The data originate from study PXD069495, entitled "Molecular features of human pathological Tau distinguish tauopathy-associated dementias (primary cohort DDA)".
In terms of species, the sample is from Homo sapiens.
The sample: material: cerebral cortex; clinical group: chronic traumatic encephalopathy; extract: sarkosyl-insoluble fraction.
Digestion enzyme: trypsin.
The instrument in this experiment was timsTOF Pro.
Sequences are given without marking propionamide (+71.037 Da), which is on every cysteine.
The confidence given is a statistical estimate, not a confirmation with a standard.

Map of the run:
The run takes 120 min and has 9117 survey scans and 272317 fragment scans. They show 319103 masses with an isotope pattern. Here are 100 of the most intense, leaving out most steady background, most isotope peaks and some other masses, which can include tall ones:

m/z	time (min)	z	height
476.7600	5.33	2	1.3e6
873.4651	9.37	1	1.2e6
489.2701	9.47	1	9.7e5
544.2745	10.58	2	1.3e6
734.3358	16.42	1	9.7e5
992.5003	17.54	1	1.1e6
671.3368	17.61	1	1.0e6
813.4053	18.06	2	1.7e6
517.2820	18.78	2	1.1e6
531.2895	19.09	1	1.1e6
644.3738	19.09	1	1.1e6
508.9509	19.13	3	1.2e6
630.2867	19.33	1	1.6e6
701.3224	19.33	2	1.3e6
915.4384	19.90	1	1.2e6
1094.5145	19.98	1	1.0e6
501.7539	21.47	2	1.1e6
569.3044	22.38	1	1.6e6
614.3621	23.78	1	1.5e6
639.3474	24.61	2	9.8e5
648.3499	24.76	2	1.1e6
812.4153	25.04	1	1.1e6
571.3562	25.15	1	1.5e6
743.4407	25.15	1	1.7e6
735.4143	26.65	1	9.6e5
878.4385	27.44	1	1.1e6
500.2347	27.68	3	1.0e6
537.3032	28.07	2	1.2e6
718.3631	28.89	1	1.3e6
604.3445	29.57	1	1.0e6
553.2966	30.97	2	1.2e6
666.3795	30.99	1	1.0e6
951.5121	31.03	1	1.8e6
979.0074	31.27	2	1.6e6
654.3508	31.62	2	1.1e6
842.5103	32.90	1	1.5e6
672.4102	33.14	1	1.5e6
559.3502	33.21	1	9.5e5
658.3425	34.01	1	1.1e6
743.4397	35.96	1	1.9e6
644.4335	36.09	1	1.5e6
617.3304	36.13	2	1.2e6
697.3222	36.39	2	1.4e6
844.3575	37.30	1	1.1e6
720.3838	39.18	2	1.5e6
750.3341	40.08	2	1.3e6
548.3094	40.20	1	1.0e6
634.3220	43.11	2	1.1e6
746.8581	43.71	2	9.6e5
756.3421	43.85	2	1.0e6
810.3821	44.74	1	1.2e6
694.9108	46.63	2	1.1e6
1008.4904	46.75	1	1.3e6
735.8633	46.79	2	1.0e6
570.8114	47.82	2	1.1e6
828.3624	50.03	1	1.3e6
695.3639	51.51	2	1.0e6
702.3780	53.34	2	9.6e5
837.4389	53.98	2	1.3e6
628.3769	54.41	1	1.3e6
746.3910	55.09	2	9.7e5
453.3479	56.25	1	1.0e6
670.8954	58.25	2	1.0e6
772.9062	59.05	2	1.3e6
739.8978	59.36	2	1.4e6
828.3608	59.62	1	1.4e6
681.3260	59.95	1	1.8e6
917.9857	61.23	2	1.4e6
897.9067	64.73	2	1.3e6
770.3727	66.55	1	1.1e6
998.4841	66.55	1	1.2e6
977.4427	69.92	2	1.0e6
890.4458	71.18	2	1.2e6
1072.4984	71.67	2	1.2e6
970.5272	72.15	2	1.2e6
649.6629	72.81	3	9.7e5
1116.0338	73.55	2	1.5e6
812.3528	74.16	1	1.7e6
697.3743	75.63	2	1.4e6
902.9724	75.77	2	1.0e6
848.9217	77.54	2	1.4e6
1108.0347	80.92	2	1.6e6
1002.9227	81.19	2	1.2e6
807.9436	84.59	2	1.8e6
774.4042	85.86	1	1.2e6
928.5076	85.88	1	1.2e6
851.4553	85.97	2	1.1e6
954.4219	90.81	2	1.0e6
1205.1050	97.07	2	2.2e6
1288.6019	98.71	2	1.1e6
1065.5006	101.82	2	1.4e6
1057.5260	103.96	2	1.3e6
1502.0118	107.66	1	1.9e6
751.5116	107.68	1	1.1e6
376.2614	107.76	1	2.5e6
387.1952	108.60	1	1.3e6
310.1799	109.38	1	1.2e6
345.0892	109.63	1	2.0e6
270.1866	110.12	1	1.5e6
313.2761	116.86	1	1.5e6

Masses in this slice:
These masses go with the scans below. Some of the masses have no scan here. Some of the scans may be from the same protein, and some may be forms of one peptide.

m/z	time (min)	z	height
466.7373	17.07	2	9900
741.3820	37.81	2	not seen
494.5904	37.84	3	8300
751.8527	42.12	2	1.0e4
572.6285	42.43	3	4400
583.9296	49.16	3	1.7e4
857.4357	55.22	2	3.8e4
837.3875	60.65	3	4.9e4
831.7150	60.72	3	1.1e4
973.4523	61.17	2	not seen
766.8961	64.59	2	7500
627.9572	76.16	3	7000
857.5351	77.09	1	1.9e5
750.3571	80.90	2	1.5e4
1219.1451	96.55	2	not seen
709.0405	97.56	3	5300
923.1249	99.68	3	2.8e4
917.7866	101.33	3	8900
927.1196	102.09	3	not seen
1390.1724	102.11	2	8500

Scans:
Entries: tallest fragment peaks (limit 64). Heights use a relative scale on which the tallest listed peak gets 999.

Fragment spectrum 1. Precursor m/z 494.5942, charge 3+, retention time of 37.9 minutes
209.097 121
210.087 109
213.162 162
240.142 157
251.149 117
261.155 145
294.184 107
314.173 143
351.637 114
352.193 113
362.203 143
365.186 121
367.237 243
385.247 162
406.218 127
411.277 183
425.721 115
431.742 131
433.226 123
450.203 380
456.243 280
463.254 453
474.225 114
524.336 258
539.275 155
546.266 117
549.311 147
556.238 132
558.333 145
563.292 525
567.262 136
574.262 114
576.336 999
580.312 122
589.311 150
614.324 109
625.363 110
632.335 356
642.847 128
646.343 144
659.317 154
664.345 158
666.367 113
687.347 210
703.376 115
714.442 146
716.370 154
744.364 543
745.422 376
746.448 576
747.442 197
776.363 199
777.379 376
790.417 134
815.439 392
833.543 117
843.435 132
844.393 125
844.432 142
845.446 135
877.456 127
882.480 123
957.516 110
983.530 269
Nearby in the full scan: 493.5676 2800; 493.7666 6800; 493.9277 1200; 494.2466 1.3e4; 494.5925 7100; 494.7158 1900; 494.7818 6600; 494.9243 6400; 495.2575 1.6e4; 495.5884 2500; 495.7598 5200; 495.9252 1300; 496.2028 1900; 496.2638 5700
Peptide: CPNLTHLNLSGNK
How sure: 99%
Source protein: Acidic leucine-rich nuclear phosphoprotein 32 family member A (ANP32A, P39687)
Interpreted peaks: [(261.155, "y2"), (632.335, "y6"), (745.422, "y7"), (882.480, "y8"), (983.530, "y9"), (425.721, "b7++"), (539.275, "b9++"), (614.324, "y6-H2O"), (433.226, "y8-NH3++"), (474.225, "b8-NH3++"), (659.317, "b12-H2O++")]

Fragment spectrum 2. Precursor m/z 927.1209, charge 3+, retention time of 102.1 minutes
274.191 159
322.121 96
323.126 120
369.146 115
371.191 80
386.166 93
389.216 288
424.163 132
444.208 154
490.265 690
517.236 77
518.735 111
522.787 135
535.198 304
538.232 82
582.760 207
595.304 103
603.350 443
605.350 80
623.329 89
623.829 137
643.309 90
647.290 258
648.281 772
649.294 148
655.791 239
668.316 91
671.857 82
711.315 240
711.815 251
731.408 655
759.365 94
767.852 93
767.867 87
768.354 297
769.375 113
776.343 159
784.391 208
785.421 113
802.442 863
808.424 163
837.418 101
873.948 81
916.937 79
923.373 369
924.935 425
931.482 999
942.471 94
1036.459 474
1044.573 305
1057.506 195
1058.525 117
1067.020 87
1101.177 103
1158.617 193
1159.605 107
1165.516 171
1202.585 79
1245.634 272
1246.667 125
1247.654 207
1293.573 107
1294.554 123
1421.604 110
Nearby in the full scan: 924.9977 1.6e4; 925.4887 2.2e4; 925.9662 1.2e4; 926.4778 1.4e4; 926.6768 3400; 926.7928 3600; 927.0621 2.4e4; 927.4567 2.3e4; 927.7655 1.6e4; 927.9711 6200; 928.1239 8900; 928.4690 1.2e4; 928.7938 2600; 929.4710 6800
Peptide: no reliable match

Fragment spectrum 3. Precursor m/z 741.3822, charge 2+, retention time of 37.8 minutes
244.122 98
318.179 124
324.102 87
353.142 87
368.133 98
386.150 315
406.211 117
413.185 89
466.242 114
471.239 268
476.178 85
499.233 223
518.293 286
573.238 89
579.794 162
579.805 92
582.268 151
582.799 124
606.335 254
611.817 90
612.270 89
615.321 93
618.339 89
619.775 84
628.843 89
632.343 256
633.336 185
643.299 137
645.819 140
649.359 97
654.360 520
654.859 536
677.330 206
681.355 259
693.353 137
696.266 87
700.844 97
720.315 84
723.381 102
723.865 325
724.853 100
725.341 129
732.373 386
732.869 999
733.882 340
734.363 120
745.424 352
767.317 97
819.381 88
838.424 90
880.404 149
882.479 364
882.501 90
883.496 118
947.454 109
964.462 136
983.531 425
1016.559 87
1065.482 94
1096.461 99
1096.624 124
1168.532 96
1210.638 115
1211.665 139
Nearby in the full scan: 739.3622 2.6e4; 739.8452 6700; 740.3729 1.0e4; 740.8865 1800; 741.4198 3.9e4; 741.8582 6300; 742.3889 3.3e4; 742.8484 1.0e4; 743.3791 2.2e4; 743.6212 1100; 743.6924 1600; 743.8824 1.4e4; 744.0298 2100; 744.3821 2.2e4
Same neutral mass as scan 1, at another charge and at about the same time. The peaks in common include scan 1's y6, y7, y8 and y9.
Peptide: CPNLTHLNLSGNK
How sure: 99%
Source protein: Acidic leucine-rich nuclear phosphoprotein 32 family member A (ANP32A, P39687)
Interpreted peaks: [(318.179, "y3"), (518.293, "y5"), (632.343, "y6"), (745.424, "y7"), (882.479, "y8"), (983.531, "y9"), (1096.624, "y10"), (1210.638, "y11"), (654.360, "y12++"), (386.150, "b3"), (499.233, "b4"), (964.462, "b8"), (582.799, "b10++"), (615.321, "y6-NH3"), (368.133, "b3-H2O"), (582.268, "b5-H2O"), (720.315, "b6-NH3"), (947.454, "b8-NH3"), (471.239, "a4"), (732.373, "parent-H2O++"), (732.869, "parent-NH3++"), (466.242, "internal-NLTH"), (654.859, "y12++ isotope")]

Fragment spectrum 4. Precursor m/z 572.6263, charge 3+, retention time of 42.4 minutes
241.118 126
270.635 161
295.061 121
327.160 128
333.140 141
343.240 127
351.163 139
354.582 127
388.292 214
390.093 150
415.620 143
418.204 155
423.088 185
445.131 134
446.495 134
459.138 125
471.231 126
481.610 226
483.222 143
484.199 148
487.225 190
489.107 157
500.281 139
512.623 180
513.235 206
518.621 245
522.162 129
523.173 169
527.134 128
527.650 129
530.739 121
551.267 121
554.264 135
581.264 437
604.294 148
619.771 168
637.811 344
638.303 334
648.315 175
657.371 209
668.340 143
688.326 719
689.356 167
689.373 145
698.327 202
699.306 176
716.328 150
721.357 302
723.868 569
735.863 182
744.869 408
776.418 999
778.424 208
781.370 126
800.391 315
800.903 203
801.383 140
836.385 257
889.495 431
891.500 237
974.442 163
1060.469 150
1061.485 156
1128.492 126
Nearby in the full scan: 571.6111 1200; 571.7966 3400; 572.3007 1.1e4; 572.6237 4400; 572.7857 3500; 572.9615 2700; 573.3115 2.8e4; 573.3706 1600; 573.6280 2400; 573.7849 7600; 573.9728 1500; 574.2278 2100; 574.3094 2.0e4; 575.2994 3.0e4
Peptide: VQITLTSHDCGELTK
How sure: 99%
Source protein: Pterin-4-alpha-carbinolamine dehydratase 2 (PCBD2, Q9H0N5)
Interpreted peaks: [(721.357, "y6"), (836.385, "y7"), (487.225, "y8++"), (1060.469, "y9"), (530.739, "y9++"), (581.264, "y10++"), (637.811, "y11++"), (688.326, "y12++"), (744.869, "y13++"), (343.240, "y3-H2O"), (735.863, "y13-H2O++"), (800.391, "y14-NH3++")]

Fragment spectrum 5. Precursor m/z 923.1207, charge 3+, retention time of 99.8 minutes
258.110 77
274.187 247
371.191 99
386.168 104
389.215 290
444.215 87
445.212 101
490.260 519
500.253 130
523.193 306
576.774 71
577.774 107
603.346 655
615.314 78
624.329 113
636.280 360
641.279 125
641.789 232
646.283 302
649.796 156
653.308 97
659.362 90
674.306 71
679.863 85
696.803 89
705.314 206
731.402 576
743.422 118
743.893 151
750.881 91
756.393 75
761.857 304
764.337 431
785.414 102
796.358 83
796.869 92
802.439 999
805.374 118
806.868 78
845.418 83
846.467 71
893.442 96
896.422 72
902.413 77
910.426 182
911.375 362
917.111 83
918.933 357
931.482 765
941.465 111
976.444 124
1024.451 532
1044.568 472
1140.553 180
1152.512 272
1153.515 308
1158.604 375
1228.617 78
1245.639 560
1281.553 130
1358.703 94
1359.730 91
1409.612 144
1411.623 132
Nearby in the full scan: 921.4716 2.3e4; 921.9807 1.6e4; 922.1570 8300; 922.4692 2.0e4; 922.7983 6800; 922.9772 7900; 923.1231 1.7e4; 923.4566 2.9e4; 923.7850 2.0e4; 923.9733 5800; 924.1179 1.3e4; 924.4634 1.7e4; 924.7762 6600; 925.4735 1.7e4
Peptide: YCGQLQM[Oxidation]IQEQISNLEAQITDVR
How sure: 99%
Source protein: Keratin, type I cytoskeletal 9 (KRT9, P35527) (or a close relative), a common contaminant
Interpreted peaks: [(274.187, "y2"), (389.215, "y3"), (490.260, "y4"), (603.346, "y5"), (731.402, "y6"), (802.439, "y7"), (931.482, "y8"), (1044.568, "y9"), (1158.604, "y10"), (1245.639, "y11"), (1358.703, "y12"), (679.863, "y12++"), (743.893, "y13++"), (523.193, "b4"), (636.280, "b5"), (764.337, "b6"), (911.375, "b7"), (1024.451, "b8"), (1152.512, "b9"), (1281.553, "b10"), (1409.612, "b11"), (785.414, "y7-NH3"), (1228.617, "y11-NH3"), (917.111, "parent-H2O+++"), (258.110, "internal-QE"), (371.191, "internal-IQE"), (386.168, "internal-QEQ"), (1153.515, "b9 isotope")]

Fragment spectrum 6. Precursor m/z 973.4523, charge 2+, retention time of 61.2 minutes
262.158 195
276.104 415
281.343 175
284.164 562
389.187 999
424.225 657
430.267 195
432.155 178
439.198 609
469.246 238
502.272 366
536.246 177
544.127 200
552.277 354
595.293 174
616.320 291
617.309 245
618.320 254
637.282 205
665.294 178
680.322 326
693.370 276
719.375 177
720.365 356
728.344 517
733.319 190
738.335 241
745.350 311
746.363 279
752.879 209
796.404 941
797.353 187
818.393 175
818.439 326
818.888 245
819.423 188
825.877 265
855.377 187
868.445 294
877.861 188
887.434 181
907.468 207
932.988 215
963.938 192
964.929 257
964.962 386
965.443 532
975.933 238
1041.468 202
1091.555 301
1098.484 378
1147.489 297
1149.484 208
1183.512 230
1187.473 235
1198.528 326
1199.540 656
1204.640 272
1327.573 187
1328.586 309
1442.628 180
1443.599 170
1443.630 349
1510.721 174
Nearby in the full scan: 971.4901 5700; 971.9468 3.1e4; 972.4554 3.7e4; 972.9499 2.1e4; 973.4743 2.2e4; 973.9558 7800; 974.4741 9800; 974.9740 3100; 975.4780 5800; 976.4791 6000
Peptide: FYQCEICVVDTQTVR
How sure: 90%
Source protein: Ubiquitin thioesterase OTU1 (YOD1, Q5VVQ6)
Interpreted peaks: [(719.375, "y6"), (818.439, "y7"), (1091.555, "y9"), (1204.640, "y10"), (818.393, "y13++"), (439.198, "b3"), (855.377, "b6"), (1443.630, "b11"), (745.350, "y12-H2O++"), (964.962, "parent-NH3++"), (818.888, "y13++ isotope")]
Apparently also in the isolation window: TCLLNETGDEPFQYKN (2+), giving b2 276.104, b3 389.187, b4 502.272, y4 552.277, y6 796.404

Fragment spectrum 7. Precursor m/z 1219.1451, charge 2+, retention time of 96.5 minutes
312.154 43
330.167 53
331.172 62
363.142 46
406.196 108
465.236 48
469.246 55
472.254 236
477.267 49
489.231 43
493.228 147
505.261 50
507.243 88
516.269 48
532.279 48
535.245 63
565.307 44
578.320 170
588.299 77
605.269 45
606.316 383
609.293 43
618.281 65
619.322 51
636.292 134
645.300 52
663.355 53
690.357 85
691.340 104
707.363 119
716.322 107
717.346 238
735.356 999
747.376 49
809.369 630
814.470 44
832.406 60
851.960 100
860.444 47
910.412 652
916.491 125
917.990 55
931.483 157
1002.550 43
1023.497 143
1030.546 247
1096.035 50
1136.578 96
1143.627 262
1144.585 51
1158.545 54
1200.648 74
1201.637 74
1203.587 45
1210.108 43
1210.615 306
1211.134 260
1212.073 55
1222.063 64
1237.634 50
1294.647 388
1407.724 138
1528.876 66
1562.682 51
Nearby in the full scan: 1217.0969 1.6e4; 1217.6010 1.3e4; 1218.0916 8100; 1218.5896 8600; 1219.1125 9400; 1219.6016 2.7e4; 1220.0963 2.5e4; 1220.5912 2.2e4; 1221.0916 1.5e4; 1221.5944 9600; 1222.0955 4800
Peptide: VTEYLEPVVLGTIITPDEYTGK
How sure: 99%
Source protein: Translation factor GUF1, mitochondrial (GUF1, Q8N442)
Interpreted peaks: [(809.369, "y7"), (910.412, "y8"), (1023.497, "y9"), (1136.578, "y10"), (1237.634, "y11"), (619.322, "y11++"), (1294.647, "y12"), (1407.724, "y13"), (851.960, "y16++"), (916.491, "y17++"), (330.167, "b3"), (493.228, "b4"), (606.316, "b5"), (735.356, "b6"), (832.406, "b7"), (931.483, "b8"), (1030.546, "b9"), (1143.627, "b10"), (1200.648, "b11"), (312.154, "b3-H2O"), (588.299, "b5-H2O"), (717.346, "b6-H2O"), (465.236, "a4"), (578.320, "a5"), (707.363, "a6"), (1002.550, "a9"), (1210.615, "parent-NH3++"), (406.196, "internal-EYL"), (507.243, "internal-TEYL")]

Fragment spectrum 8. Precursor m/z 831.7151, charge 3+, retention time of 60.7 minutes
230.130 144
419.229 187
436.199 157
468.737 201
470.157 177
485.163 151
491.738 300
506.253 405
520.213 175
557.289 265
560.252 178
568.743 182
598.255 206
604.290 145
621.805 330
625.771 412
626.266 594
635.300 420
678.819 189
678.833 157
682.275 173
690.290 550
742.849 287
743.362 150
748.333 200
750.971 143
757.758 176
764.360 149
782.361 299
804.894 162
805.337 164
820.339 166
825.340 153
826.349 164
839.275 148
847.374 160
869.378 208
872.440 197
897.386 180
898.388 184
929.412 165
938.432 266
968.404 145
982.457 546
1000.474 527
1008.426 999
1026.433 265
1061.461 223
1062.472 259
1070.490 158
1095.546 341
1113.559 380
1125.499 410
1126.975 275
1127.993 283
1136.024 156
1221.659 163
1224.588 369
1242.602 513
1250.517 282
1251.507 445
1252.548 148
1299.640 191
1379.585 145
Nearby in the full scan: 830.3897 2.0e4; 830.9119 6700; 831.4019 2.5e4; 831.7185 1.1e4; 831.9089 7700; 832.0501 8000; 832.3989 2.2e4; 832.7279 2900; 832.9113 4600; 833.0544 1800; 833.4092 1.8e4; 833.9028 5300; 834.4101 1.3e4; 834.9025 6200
Peptide: EIETYHNLLEGGQ[Ammonia-loss]EDFESSGAGK
How sure: 75%
Close rivals: something else [25%]
Source protein: Keratin, type I cytoskeletal 9 (KRT9, P35527) (or a close relative), a common contaminant, if the peptide is right
Interpreted peaks: [(419.229, "y5"), (506.253, "y6"), (635.300, "y7"), (782.361, "y8"), (897.386, "y9"), (1026.433, "y10"), (1251.507, "y13"), (626.266, "y13++"), (929.412, "y18++"), (1061.461, "y20++"), (1000.474, "b8"), (1113.559, "b9"), (557.289, "b9++"), (1242.602, "b10"), (621.805, "b10++"), (1299.640, "b11"), (678.819, "b12++"), (764.360, "y8-H2O"), (1008.426, "y10-H2O"), (682.275, "y14-NH3++"), (869.378, "b7-H2O"), (982.457, "b8-H2O"), (491.738, "b8-H2O++"), (1095.546, "b9-H2O"), (1224.588, "b10-H2O"), (847.374, "b15-H2O++"), (898.388, "y9 isotope")]

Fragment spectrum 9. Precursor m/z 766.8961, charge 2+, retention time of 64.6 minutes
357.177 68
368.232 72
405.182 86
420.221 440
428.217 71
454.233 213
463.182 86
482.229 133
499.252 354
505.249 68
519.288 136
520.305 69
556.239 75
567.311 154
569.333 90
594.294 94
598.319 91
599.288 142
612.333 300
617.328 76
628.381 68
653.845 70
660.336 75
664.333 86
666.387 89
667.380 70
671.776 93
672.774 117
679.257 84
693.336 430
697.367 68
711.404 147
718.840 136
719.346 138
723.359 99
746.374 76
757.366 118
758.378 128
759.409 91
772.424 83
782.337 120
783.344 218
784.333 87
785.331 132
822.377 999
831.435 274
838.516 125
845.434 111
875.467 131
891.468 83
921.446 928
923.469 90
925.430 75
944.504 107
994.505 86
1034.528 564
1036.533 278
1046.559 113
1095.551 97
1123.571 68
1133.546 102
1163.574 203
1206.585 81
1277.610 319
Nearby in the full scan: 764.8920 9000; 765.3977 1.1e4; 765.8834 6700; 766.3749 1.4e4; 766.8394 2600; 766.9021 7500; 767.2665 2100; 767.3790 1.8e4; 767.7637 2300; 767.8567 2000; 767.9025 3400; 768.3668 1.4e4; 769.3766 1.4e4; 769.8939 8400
Peptide: AALNELVECVGSTR
How sure: 99%
Source protein: Serine/threonine-protein phosphatase 2A 56 kDa regulatory subunit beta isoform (PPP2R5B, Q15173)
Interpreted peaks: [(420.221, "y4"), (519.288, "y5"), (693.336, "y6"), (822.377, "y7"), (921.446, "y8"), (1034.528, "y9"), (1163.574, "y10"), (1277.610, "y11"), (499.252, "b5"), (612.333, "b6"), (711.404, "b7"), (482.229, "b5-NH3"), (1095.551, "b10-H2O"), (758.378, "parent-NH3++"), (357.177, "internal-LNE"), (428.217, "internal-ALNE")]

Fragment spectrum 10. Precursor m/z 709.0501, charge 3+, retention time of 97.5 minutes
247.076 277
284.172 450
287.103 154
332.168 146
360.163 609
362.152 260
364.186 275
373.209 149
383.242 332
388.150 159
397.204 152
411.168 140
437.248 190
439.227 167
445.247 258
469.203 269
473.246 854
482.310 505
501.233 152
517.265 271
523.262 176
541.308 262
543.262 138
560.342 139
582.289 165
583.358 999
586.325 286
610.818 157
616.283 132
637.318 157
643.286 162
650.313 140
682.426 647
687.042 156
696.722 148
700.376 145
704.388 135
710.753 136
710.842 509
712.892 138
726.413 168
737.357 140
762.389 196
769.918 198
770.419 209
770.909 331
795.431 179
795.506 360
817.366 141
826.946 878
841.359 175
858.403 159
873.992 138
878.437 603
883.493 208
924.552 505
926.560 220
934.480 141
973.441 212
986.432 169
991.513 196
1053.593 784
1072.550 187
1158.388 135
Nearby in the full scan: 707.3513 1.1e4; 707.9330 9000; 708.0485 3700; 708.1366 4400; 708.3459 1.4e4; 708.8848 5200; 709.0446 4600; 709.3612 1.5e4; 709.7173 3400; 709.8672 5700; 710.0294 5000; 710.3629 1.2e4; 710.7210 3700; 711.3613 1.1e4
Peptide: MDILLN[Deamidated]GNTVEELVTVVHK
How sure: 95%
Source protein: Translation factor GUF1, mitochondrial (GUF1, Q8N442)
Interpreted peaks: [(284.172, "y2"), (383.242, "y3"), (482.310, "y4"), (583.358, "y5"), (682.426, "y6"), (795.506, "y7"), (924.552, "y8"), (1053.593, "y9"), (712.892, "y13++"), (770.419, "y14++"), (826.946, "y15++"), (883.493, "y16++"), (247.076, "b2"), (360.163, "b3"), (473.246, "b4"), (586.325, "b5"), (1072.550, "b10"), (704.388, "y13-NH3++"), (332.168, "a3"), (445.247, "a4"), (388.150, "internal-N[Deamidated]GNT")]

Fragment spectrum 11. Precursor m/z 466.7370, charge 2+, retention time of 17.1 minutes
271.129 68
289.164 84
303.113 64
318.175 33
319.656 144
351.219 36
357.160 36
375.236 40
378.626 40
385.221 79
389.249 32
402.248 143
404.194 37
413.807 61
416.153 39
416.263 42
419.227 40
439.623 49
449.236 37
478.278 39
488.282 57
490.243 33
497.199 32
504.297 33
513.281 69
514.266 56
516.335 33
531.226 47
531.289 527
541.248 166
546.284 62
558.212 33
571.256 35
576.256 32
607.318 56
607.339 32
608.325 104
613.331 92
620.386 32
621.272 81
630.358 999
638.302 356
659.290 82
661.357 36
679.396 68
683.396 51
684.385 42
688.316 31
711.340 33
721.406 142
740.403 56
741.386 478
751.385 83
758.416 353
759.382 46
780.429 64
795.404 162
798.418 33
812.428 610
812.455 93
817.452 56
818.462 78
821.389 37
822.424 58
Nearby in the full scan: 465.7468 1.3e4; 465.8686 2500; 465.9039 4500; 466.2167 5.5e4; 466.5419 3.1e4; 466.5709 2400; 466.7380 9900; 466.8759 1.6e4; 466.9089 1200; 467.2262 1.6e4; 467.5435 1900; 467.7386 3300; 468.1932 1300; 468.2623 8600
Peptide: CQVELNR
How sure: 99%
Source protein: Large ribosomal subunit protein bL20m (MRPL20, Q9BYC9)
Interpreted peaks: [(289.164, "y2"), (402.248, "y3"), (531.289, "y4"), (630.358, "y5"), (758.416, "y6"), (303.113, "b2"), (531.226, "b4"), (385.221, "y3-NH3"), (513.281, "y4-H2O"), (514.266, "y4-NH3"), (613.331, "y5-NH3"), (740.403, "y6-H2O"), (741.386, "y6-NH3")]

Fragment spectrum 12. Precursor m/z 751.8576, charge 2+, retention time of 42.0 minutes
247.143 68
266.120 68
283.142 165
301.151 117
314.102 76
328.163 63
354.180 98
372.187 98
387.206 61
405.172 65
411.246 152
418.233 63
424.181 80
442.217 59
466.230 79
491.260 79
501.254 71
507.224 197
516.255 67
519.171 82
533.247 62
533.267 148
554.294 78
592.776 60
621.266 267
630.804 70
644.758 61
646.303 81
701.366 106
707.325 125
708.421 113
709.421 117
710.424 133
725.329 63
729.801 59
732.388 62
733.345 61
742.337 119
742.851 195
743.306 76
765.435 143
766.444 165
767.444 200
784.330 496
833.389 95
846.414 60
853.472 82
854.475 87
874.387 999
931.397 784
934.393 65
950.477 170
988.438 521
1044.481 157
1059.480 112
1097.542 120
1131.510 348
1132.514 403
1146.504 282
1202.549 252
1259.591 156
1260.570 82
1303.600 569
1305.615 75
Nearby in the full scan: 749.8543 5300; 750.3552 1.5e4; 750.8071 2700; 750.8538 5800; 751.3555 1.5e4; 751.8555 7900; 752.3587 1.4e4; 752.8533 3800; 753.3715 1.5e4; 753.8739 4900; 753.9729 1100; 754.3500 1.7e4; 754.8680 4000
Peptide: AQTASLFYNCEGK
How sure: 99%
Source protein: Translation factor GUF1, mitochondrial (GUF1, Q8N442)
Interpreted peaks: [(507.224, "y4"), (621.266, "y5"), (784.330, "y6"), (931.397, "y7"), (1044.481, "y8"), (1131.510, "y9"), (1202.549, "y10"), (1303.600, "y11"), (301.151, "b3"), (372.187, "b4"), (592.776, "y10-H2O++"), (707.325, "y12-H2O++"), (283.142, "b3-H2O"), (354.180, "b4-H2O"), (554.294, "b6-H2O"), (701.366, "b7-H2O"), (742.851, "parent-H2O++"), (1132.514, "y9 isotope")]

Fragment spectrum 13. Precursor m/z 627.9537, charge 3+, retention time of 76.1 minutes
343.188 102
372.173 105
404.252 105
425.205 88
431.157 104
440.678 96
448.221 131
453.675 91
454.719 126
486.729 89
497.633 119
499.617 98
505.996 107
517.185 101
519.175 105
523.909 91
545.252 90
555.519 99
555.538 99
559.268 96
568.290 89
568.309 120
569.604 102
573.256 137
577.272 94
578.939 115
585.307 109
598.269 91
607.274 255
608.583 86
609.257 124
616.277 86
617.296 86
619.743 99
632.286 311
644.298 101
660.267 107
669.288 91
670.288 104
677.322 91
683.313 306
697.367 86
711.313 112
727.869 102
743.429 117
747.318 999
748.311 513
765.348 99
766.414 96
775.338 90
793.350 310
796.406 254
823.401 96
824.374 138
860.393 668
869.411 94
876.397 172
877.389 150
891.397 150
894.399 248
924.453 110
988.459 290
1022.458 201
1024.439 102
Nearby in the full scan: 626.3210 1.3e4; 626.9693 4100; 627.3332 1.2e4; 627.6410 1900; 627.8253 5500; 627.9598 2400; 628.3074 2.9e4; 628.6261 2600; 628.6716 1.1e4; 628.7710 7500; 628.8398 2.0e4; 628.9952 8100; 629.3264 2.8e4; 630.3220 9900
Peptide: SFKDEWTQLDM[Oxidation]FYR
How sure: 99%
Source protein: L-aminoadipate-semialdehyde dehydrogenase-phosphopantetheinyl transferase (AASDHPPT, Q9NRN7)
Interpreted peaks: [(632.286, "y4"), (747.318, "y5"), (860.393, "y6"), (988.459, "y7"), (545.252, "y8++"), (824.374, "y12++"), (607.274, "b5"), (793.350, "b6"), (894.399, "b7"), (1022.458, "b8"), (568.290, "y4-CH4SO"), (683.313, "y5-CH4SO"), (924.453, "y7-CH4SO"), (775.338, "b6-H2O"), (876.397, "b7-H2O"), (877.389, "b7-NH3"), (559.268, "b9-H2O++"), (431.157, "internal-DEW")]

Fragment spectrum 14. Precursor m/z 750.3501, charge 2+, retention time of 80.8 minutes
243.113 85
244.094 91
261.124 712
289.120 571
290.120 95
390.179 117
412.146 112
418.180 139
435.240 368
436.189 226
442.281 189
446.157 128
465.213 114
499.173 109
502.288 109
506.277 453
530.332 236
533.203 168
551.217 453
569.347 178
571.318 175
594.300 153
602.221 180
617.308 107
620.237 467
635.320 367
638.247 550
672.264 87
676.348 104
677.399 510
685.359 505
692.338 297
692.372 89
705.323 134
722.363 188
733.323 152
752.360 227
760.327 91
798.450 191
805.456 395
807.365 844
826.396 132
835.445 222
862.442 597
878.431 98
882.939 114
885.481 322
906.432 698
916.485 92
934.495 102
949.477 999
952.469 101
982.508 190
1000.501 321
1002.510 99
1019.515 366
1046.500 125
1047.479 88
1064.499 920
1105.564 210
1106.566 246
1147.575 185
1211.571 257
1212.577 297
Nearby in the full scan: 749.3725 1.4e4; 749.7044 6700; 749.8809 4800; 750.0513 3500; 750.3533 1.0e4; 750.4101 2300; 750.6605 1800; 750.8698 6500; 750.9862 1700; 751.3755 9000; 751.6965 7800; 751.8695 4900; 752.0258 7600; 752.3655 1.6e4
Peptide: [Delta:H(2)C(2)]-DFFDSLNEAIM[Oxidation]R
How sure: 90%
Source protein: Excitatory amino acid transporter 4 (SLC1A6, P48664)
Interpreted peaks: [(435.240, "y3"), (506.277, "y4"), (635.320, "y5"), (862.442, "y7"), (949.477, "y8"), (1064.499, "y9"), (1211.571, "y10"), (289.120, "b2"), (436.189, "b3"), (551.217, "b4"), (638.247, "b5"), (442.281, "y4-CH4SO"), (571.318, "y5-CH4SO"), (617.308, "y5-H2O"), (685.359, "y6-CH4SO"), (798.450, "y7-CH4SO"), (885.481, "y8-CH4SO"), (1046.500, "y9-H2O"), (1047.479, "y9-NH3"), (1147.575, "y10-CH4SO"), (418.180, "b3-H2O"), (533.203, "b4-H2O"), (620.237, "b5-H2O"), (733.323, "b6-H2O"), (261.124, "a2"), (244.094, "internal-NE"), (1212.577, "y10 isotope")]

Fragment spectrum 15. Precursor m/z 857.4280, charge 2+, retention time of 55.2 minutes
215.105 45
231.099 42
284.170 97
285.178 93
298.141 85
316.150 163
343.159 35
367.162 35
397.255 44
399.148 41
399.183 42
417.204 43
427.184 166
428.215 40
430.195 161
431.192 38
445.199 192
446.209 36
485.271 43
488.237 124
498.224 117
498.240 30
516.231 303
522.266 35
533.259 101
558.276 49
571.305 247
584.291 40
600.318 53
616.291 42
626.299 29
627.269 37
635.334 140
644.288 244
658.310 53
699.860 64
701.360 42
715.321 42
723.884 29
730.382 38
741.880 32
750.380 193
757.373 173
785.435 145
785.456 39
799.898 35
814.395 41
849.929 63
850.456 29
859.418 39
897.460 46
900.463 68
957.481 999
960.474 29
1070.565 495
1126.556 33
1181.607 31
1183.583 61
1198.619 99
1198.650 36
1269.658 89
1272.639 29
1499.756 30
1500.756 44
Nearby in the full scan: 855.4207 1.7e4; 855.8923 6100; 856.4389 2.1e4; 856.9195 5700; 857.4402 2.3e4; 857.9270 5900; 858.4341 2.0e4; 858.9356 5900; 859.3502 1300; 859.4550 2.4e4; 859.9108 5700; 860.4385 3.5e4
Peptide: DVTEAQIGDTLCLHK
How sure: 99%
Source protein: Translation factor GUF1, mitochondrial (GUF1, Q8N442)
Interpreted peaks: [(284.170, "y2"), (397.255, "y3"), (571.305, "y4"), (785.435, "y6"), (900.463, "y7"), (957.481, "y8"), (1070.565, "y9"), (1198.619, "y10"), (1269.658, "y11"), (635.334, "y11++"), (699.860, "y12++"), (1499.756, "y13"), (750.380, "y13++"), (215.105, "b2"), (316.150, "b3"), (516.231, "b5"), (644.288, "b6"), (757.373, "b7"), (814.395, "b8"), (1181.607, "y10-NH3"), (298.141, "b3-H2O"), (427.184, "b4-H2O"), (498.224, "b5-H2O"), (627.269, "b6-NH3"), (488.237, "a5"), (616.291, "a6"), (231.099, "internal-TE"), (430.195, "internal-TEAQ"), (1500.756, "y13 isotope")]

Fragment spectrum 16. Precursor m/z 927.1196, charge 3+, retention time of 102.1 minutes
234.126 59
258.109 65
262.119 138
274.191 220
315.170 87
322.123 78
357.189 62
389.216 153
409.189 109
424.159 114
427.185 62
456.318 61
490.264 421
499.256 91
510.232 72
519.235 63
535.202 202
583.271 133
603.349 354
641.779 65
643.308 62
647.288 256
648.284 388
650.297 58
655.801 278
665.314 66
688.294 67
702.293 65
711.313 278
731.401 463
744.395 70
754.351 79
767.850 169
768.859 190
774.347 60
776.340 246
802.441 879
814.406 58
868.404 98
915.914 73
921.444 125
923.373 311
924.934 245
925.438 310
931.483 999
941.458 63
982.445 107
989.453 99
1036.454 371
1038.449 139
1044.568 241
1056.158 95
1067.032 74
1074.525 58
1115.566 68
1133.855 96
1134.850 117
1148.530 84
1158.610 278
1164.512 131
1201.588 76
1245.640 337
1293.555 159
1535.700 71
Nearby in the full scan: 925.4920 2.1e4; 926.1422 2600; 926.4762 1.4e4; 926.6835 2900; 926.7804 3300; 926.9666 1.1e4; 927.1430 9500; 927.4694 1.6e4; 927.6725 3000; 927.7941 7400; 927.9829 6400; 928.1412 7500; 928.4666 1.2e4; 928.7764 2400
Peptide: [Formyl]-YCGQLQMIQEQISNLEAQITDVR
How sure: 25%
Close rivals: something else [75%]
Source protein: Keratin, type I cytoskeletal 9 (KRT9, P35527) (or a close relative), a common contaminant, if the peptide is right
Interpreted peaks: [(274.191, "y2"), (389.216, "y3"), (490.264, "y4"), (603.349, "y5"), (731.401, "y6"), (802.441, "y7"), (931.483, "y8"), (1044.568, "y9"), (1158.610, "y10"), (1245.640, "y11"), (923.373, "b7"), (1036.454, "b8"), (1164.512, "b9"), (1293.555, "b10"), (921.444, "parent-NH3+++"), (258.109, "internal-QE")]

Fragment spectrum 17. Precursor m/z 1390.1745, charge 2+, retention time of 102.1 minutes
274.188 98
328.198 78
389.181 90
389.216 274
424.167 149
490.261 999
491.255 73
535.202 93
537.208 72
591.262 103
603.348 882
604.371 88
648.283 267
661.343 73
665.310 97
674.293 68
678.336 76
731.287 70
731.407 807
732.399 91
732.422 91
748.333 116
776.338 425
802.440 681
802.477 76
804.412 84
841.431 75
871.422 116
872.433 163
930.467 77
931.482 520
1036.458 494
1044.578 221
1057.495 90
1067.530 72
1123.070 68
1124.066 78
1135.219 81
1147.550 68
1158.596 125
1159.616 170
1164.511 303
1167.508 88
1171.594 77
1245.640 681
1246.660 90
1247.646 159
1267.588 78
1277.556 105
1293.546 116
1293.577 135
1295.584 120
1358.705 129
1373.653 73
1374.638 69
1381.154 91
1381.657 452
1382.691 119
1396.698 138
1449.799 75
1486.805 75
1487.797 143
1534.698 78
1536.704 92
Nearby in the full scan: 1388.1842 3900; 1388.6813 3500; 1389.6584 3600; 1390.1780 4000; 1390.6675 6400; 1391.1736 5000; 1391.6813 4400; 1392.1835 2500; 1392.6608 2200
Compared with scan 5, this peptide measures about 11.99 Da heavier. Shared peaks include scan 5's y5, y6, y7, y8, y9, y10, y11 and y12. Moved by the same mass: scan 5's b8 to 1036.458, b9 to 1164.511, b10 to 1293.546.
Peptide: [Formyl]-YCGQLQMIQEQISNLEAQITDVR
How sure: 55%
Close rivals: something else [45%]
Source protein: Keratin, type I cytoskeletal 9 (KRT9, P35527) (or a close relative), a common contaminant, if the peptide is right
Interpreted peaks: [(274.188, "y2"), (389.216, "y3"), (490.261, "y4"), (603.348, "y5"), (731.407, "y6"), (802.440, "y7"), (931.482, "y8"), (1044.578, "y9"), (1158.596, "y10"), (1245.640, "y11"), (1358.705, "y12"), (1486.805, "y13"), (872.433, "y15++"), (1036.458, "b8"), (1164.511, "b9"), (1293.546, "b10"), (1534.698, "b12"), (1381.154, "parent-H2O++"), (1381.657, "parent-NH3++")]

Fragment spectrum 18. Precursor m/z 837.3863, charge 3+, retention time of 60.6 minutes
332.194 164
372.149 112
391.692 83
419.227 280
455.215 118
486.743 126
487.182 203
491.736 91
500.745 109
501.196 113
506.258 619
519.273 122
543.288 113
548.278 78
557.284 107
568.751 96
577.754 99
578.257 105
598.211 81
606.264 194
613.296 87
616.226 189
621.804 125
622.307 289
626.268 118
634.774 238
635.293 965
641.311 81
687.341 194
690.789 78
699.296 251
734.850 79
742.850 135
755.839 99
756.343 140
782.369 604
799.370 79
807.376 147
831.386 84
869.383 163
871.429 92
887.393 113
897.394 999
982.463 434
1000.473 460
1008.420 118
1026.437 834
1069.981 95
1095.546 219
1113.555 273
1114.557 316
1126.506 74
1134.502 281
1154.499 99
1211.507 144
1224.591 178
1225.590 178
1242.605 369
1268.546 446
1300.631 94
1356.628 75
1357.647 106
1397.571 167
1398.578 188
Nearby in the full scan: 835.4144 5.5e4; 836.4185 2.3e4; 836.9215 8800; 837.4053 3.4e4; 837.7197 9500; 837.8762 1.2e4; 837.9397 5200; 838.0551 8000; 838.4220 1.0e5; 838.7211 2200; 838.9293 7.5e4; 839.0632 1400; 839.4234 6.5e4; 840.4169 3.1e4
Peptide: EIETYHNLLEGGQEDFESSGAGK
How sure: 99%
Source protein: Keratin, type I cytoskeletal 9 (KRT9, P35527) (or a close relative), a common contaminant
Interpreted peaks: [(332.194, "y4"), (419.227, "y5"), (506.258, "y6"), (635.293, "y7"), (782.369, "y8"), (391.692, "y8++"), (897.394, "y9"), (1026.437, "y10"), (1154.499, "y11"), (577.754, "y11++"), (1211.507, "y12"), (606.264, "y12++"), (1268.546, "y13"), (634.774, "y13++"), (1397.571, "y14"), (699.296, "y14++"), (755.839, "y15++"), (1069.981, "y20++"), (1134.502, "y21++"), (887.393, "b7"), (1000.473, "b8"), (500.745, "b8++"), (1113.555, "b9"), (557.284, "b9++"), (1242.605, "b10"), (621.804, "b10++"), (1356.628, "b12"), (742.850, "b13++"), (807.376, "b14++"), (1008.420, "y10-H2O"), (568.751, "y11-H2O++"), (626.268, "y13-NH3++"), (690.789, "y14-NH3++"), (455.215, "b4-H2O"), (982.463, "b8-H2O"), (491.736, "b8-H2O++"), (1095.546, "b9-H2O"), (548.278, "b9-H2O++"), (1224.591, "b10-H2O"), (1225.590, "b10-NH3"), (613.296, "b10-NH3++"), (641.311, "b11-H2O++"), (831.386, "parent-H2O+++"), (372.149, "internal-EGGQ"), (578.257, "y11++ isotope"), (756.343, "y15++ isotope"), (1114.557, "b9 isotope"), (1398.578, "y14 isotope")]

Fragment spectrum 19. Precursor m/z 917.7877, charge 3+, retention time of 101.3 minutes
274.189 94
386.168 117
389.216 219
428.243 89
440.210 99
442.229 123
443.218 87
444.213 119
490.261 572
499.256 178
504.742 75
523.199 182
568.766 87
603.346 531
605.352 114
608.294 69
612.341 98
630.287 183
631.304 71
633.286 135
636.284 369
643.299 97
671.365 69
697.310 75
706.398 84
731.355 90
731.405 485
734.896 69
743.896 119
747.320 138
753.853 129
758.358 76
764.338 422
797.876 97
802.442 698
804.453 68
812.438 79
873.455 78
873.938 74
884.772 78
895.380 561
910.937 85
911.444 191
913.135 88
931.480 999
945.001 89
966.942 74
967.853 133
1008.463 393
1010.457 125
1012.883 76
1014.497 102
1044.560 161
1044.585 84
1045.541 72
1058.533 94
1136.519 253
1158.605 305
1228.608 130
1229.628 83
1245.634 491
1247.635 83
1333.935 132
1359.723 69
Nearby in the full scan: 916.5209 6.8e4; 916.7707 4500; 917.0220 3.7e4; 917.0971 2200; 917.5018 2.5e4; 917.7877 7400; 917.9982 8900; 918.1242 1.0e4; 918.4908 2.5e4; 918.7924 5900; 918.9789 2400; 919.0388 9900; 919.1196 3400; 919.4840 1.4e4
Relative to scan 5, this peptide measures about 16.00 Da lighter. The peaks in common include scan 5's y5, y6, y7, y8, y9, y10, y11 and y13++. Shifted by that mass: that scan's b7 to 895.380, b8 to 1008.463, b9 to 1136.519.
Peptide: YCGQLQMIQEQISNLEAQITDVR
How sure: 99%
Source protein: Keratin, type I cytoskeletal 9 (KRT9, P35527) (or a close relative), a common contaminant
Interpreted peaks: [(274.189, "y2"), (389.216, "y3"), (490.261, "y4"), (603.346, "y5"), (731.405, "y6"), (802.442, "y7"), (931.480, "y8"), (1044.560, "y9"), (1158.605, "y10"), (1245.634, "y11"), (743.896, "y13++"), (1058.533, "y18++"), (523.199, "b4"), (636.284, "b5"), (764.338, "b6"), (895.380, "b7"), (1008.463, "b8"), (1136.519, "b9"), (1228.608, "y11-NH3"), (671.365, "y12-NH3++"), (734.896, "y13-H2O++"), (747.320, "b6-NH3"), (386.168, "internal-QEQ"), (442.229, "internal-LEAQ")]

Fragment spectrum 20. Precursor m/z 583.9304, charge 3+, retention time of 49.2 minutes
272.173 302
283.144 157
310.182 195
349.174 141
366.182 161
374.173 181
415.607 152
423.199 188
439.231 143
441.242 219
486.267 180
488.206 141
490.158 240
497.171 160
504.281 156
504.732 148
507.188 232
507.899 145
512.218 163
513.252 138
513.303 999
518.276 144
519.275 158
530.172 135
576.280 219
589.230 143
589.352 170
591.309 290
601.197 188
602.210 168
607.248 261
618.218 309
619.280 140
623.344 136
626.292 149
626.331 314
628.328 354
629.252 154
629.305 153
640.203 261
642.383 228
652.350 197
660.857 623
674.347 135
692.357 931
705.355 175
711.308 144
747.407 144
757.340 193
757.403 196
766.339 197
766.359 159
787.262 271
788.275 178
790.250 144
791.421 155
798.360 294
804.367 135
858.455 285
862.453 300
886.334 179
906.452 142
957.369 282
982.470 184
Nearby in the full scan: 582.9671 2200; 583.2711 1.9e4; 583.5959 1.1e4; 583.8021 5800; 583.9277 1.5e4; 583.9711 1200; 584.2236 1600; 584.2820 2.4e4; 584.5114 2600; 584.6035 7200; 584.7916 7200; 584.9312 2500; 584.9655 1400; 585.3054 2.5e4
Peptide: DLHFLMECNHEYK
How sure: 90%
Source protein: Sorting nexin-9 (SNX9, Q9Y5X1)
Interpreted peaks: [(310.182, "y2"), (439.231, "y3"), (576.280, "y4"), (619.280, "y9++"), (507.899, "y11+++"), (366.182, "b3"), (513.252, "b4"), (626.331, "b5"), (488.206, "y7-H2O++")]

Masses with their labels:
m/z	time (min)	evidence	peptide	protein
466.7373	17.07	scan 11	CQVELNR	MRPL20
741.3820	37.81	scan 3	CPNLTHLNLSGNK	ANP32A
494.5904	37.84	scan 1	CPNLTHLNLSGNK	ANP32A
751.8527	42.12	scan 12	AQTASLFYNCEGK	GUF1
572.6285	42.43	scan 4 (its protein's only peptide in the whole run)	VQITLTSHDCGELTK	PCBD2 (rests on one peptide)
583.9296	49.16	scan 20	DLHFLMECNHEYK	SNX9
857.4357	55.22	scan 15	DVTEAQIGDTLCLHK	GUF1
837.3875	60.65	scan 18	EIETYHNLLEGGQEDFESSGAGK	KRT9 (or a close relative), a contaminant
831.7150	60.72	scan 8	EIETYHNLLEGGQ[Ammonia-loss]EDFESSGAGK (uncertain)	KRT9 (or a close relative), a contaminant, if the peptide is right
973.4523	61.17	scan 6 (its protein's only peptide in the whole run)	FYQCEICVVDTQTVR	YOD1 (rests on one peptide)
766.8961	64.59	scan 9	AALNELVECVGSTR	PPP2R5B
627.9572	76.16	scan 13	SFKDEWTQLDM[Oxidation]FYR	AASDHPPT
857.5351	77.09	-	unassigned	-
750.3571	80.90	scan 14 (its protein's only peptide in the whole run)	[Delta:H(2)C(2)]-DFFDSLNEAIM[Oxidation]R	SLC1A6 (rests on one peptide)
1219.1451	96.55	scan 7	VTEYLEPVVLGTIITPDEYTGK	GUF1
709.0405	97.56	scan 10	MDILLN[Deamidated]GNTVEELVTVVHK	GUF1
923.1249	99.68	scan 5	YCGQLQM[Oxidation]IQEQISNLEAQITDVR	KRT9 (or a close relative), a contaminant
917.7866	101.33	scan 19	YCGQLQMIQEQISNLEAQITDVR	KRT9 (or a close relative), a contaminant
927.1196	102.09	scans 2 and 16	[Formyl]-YCGQLQMIQEQISNLEAQITDVR (only a guess)	KRT9 (or a close relative), a contaminant, if the peptide is right
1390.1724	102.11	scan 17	[Formyl]-YCGQLQMIQEQISNLEAQITDVR (uncertain)	KRT9 (or a close relative), a contaminant, if the peptide is right

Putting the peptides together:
- Scans 5, 18 and 19: 2 peptides of Keratin, type I cytoskeletal 9 (KRT9, P35527), a common contaminant. These scans cover residues 405-427 and 450-472 of its 623 residues. Scans 8, 16 and 17 may belong here too.
- Scans 7, 10, 12 and 15: 4 peptides of Translation factor GUF1, mitochondrial (GUF1, Q8N442). These scans cover residues 120-132, 327-341, 466-487 and 554-572 of its 669 residues.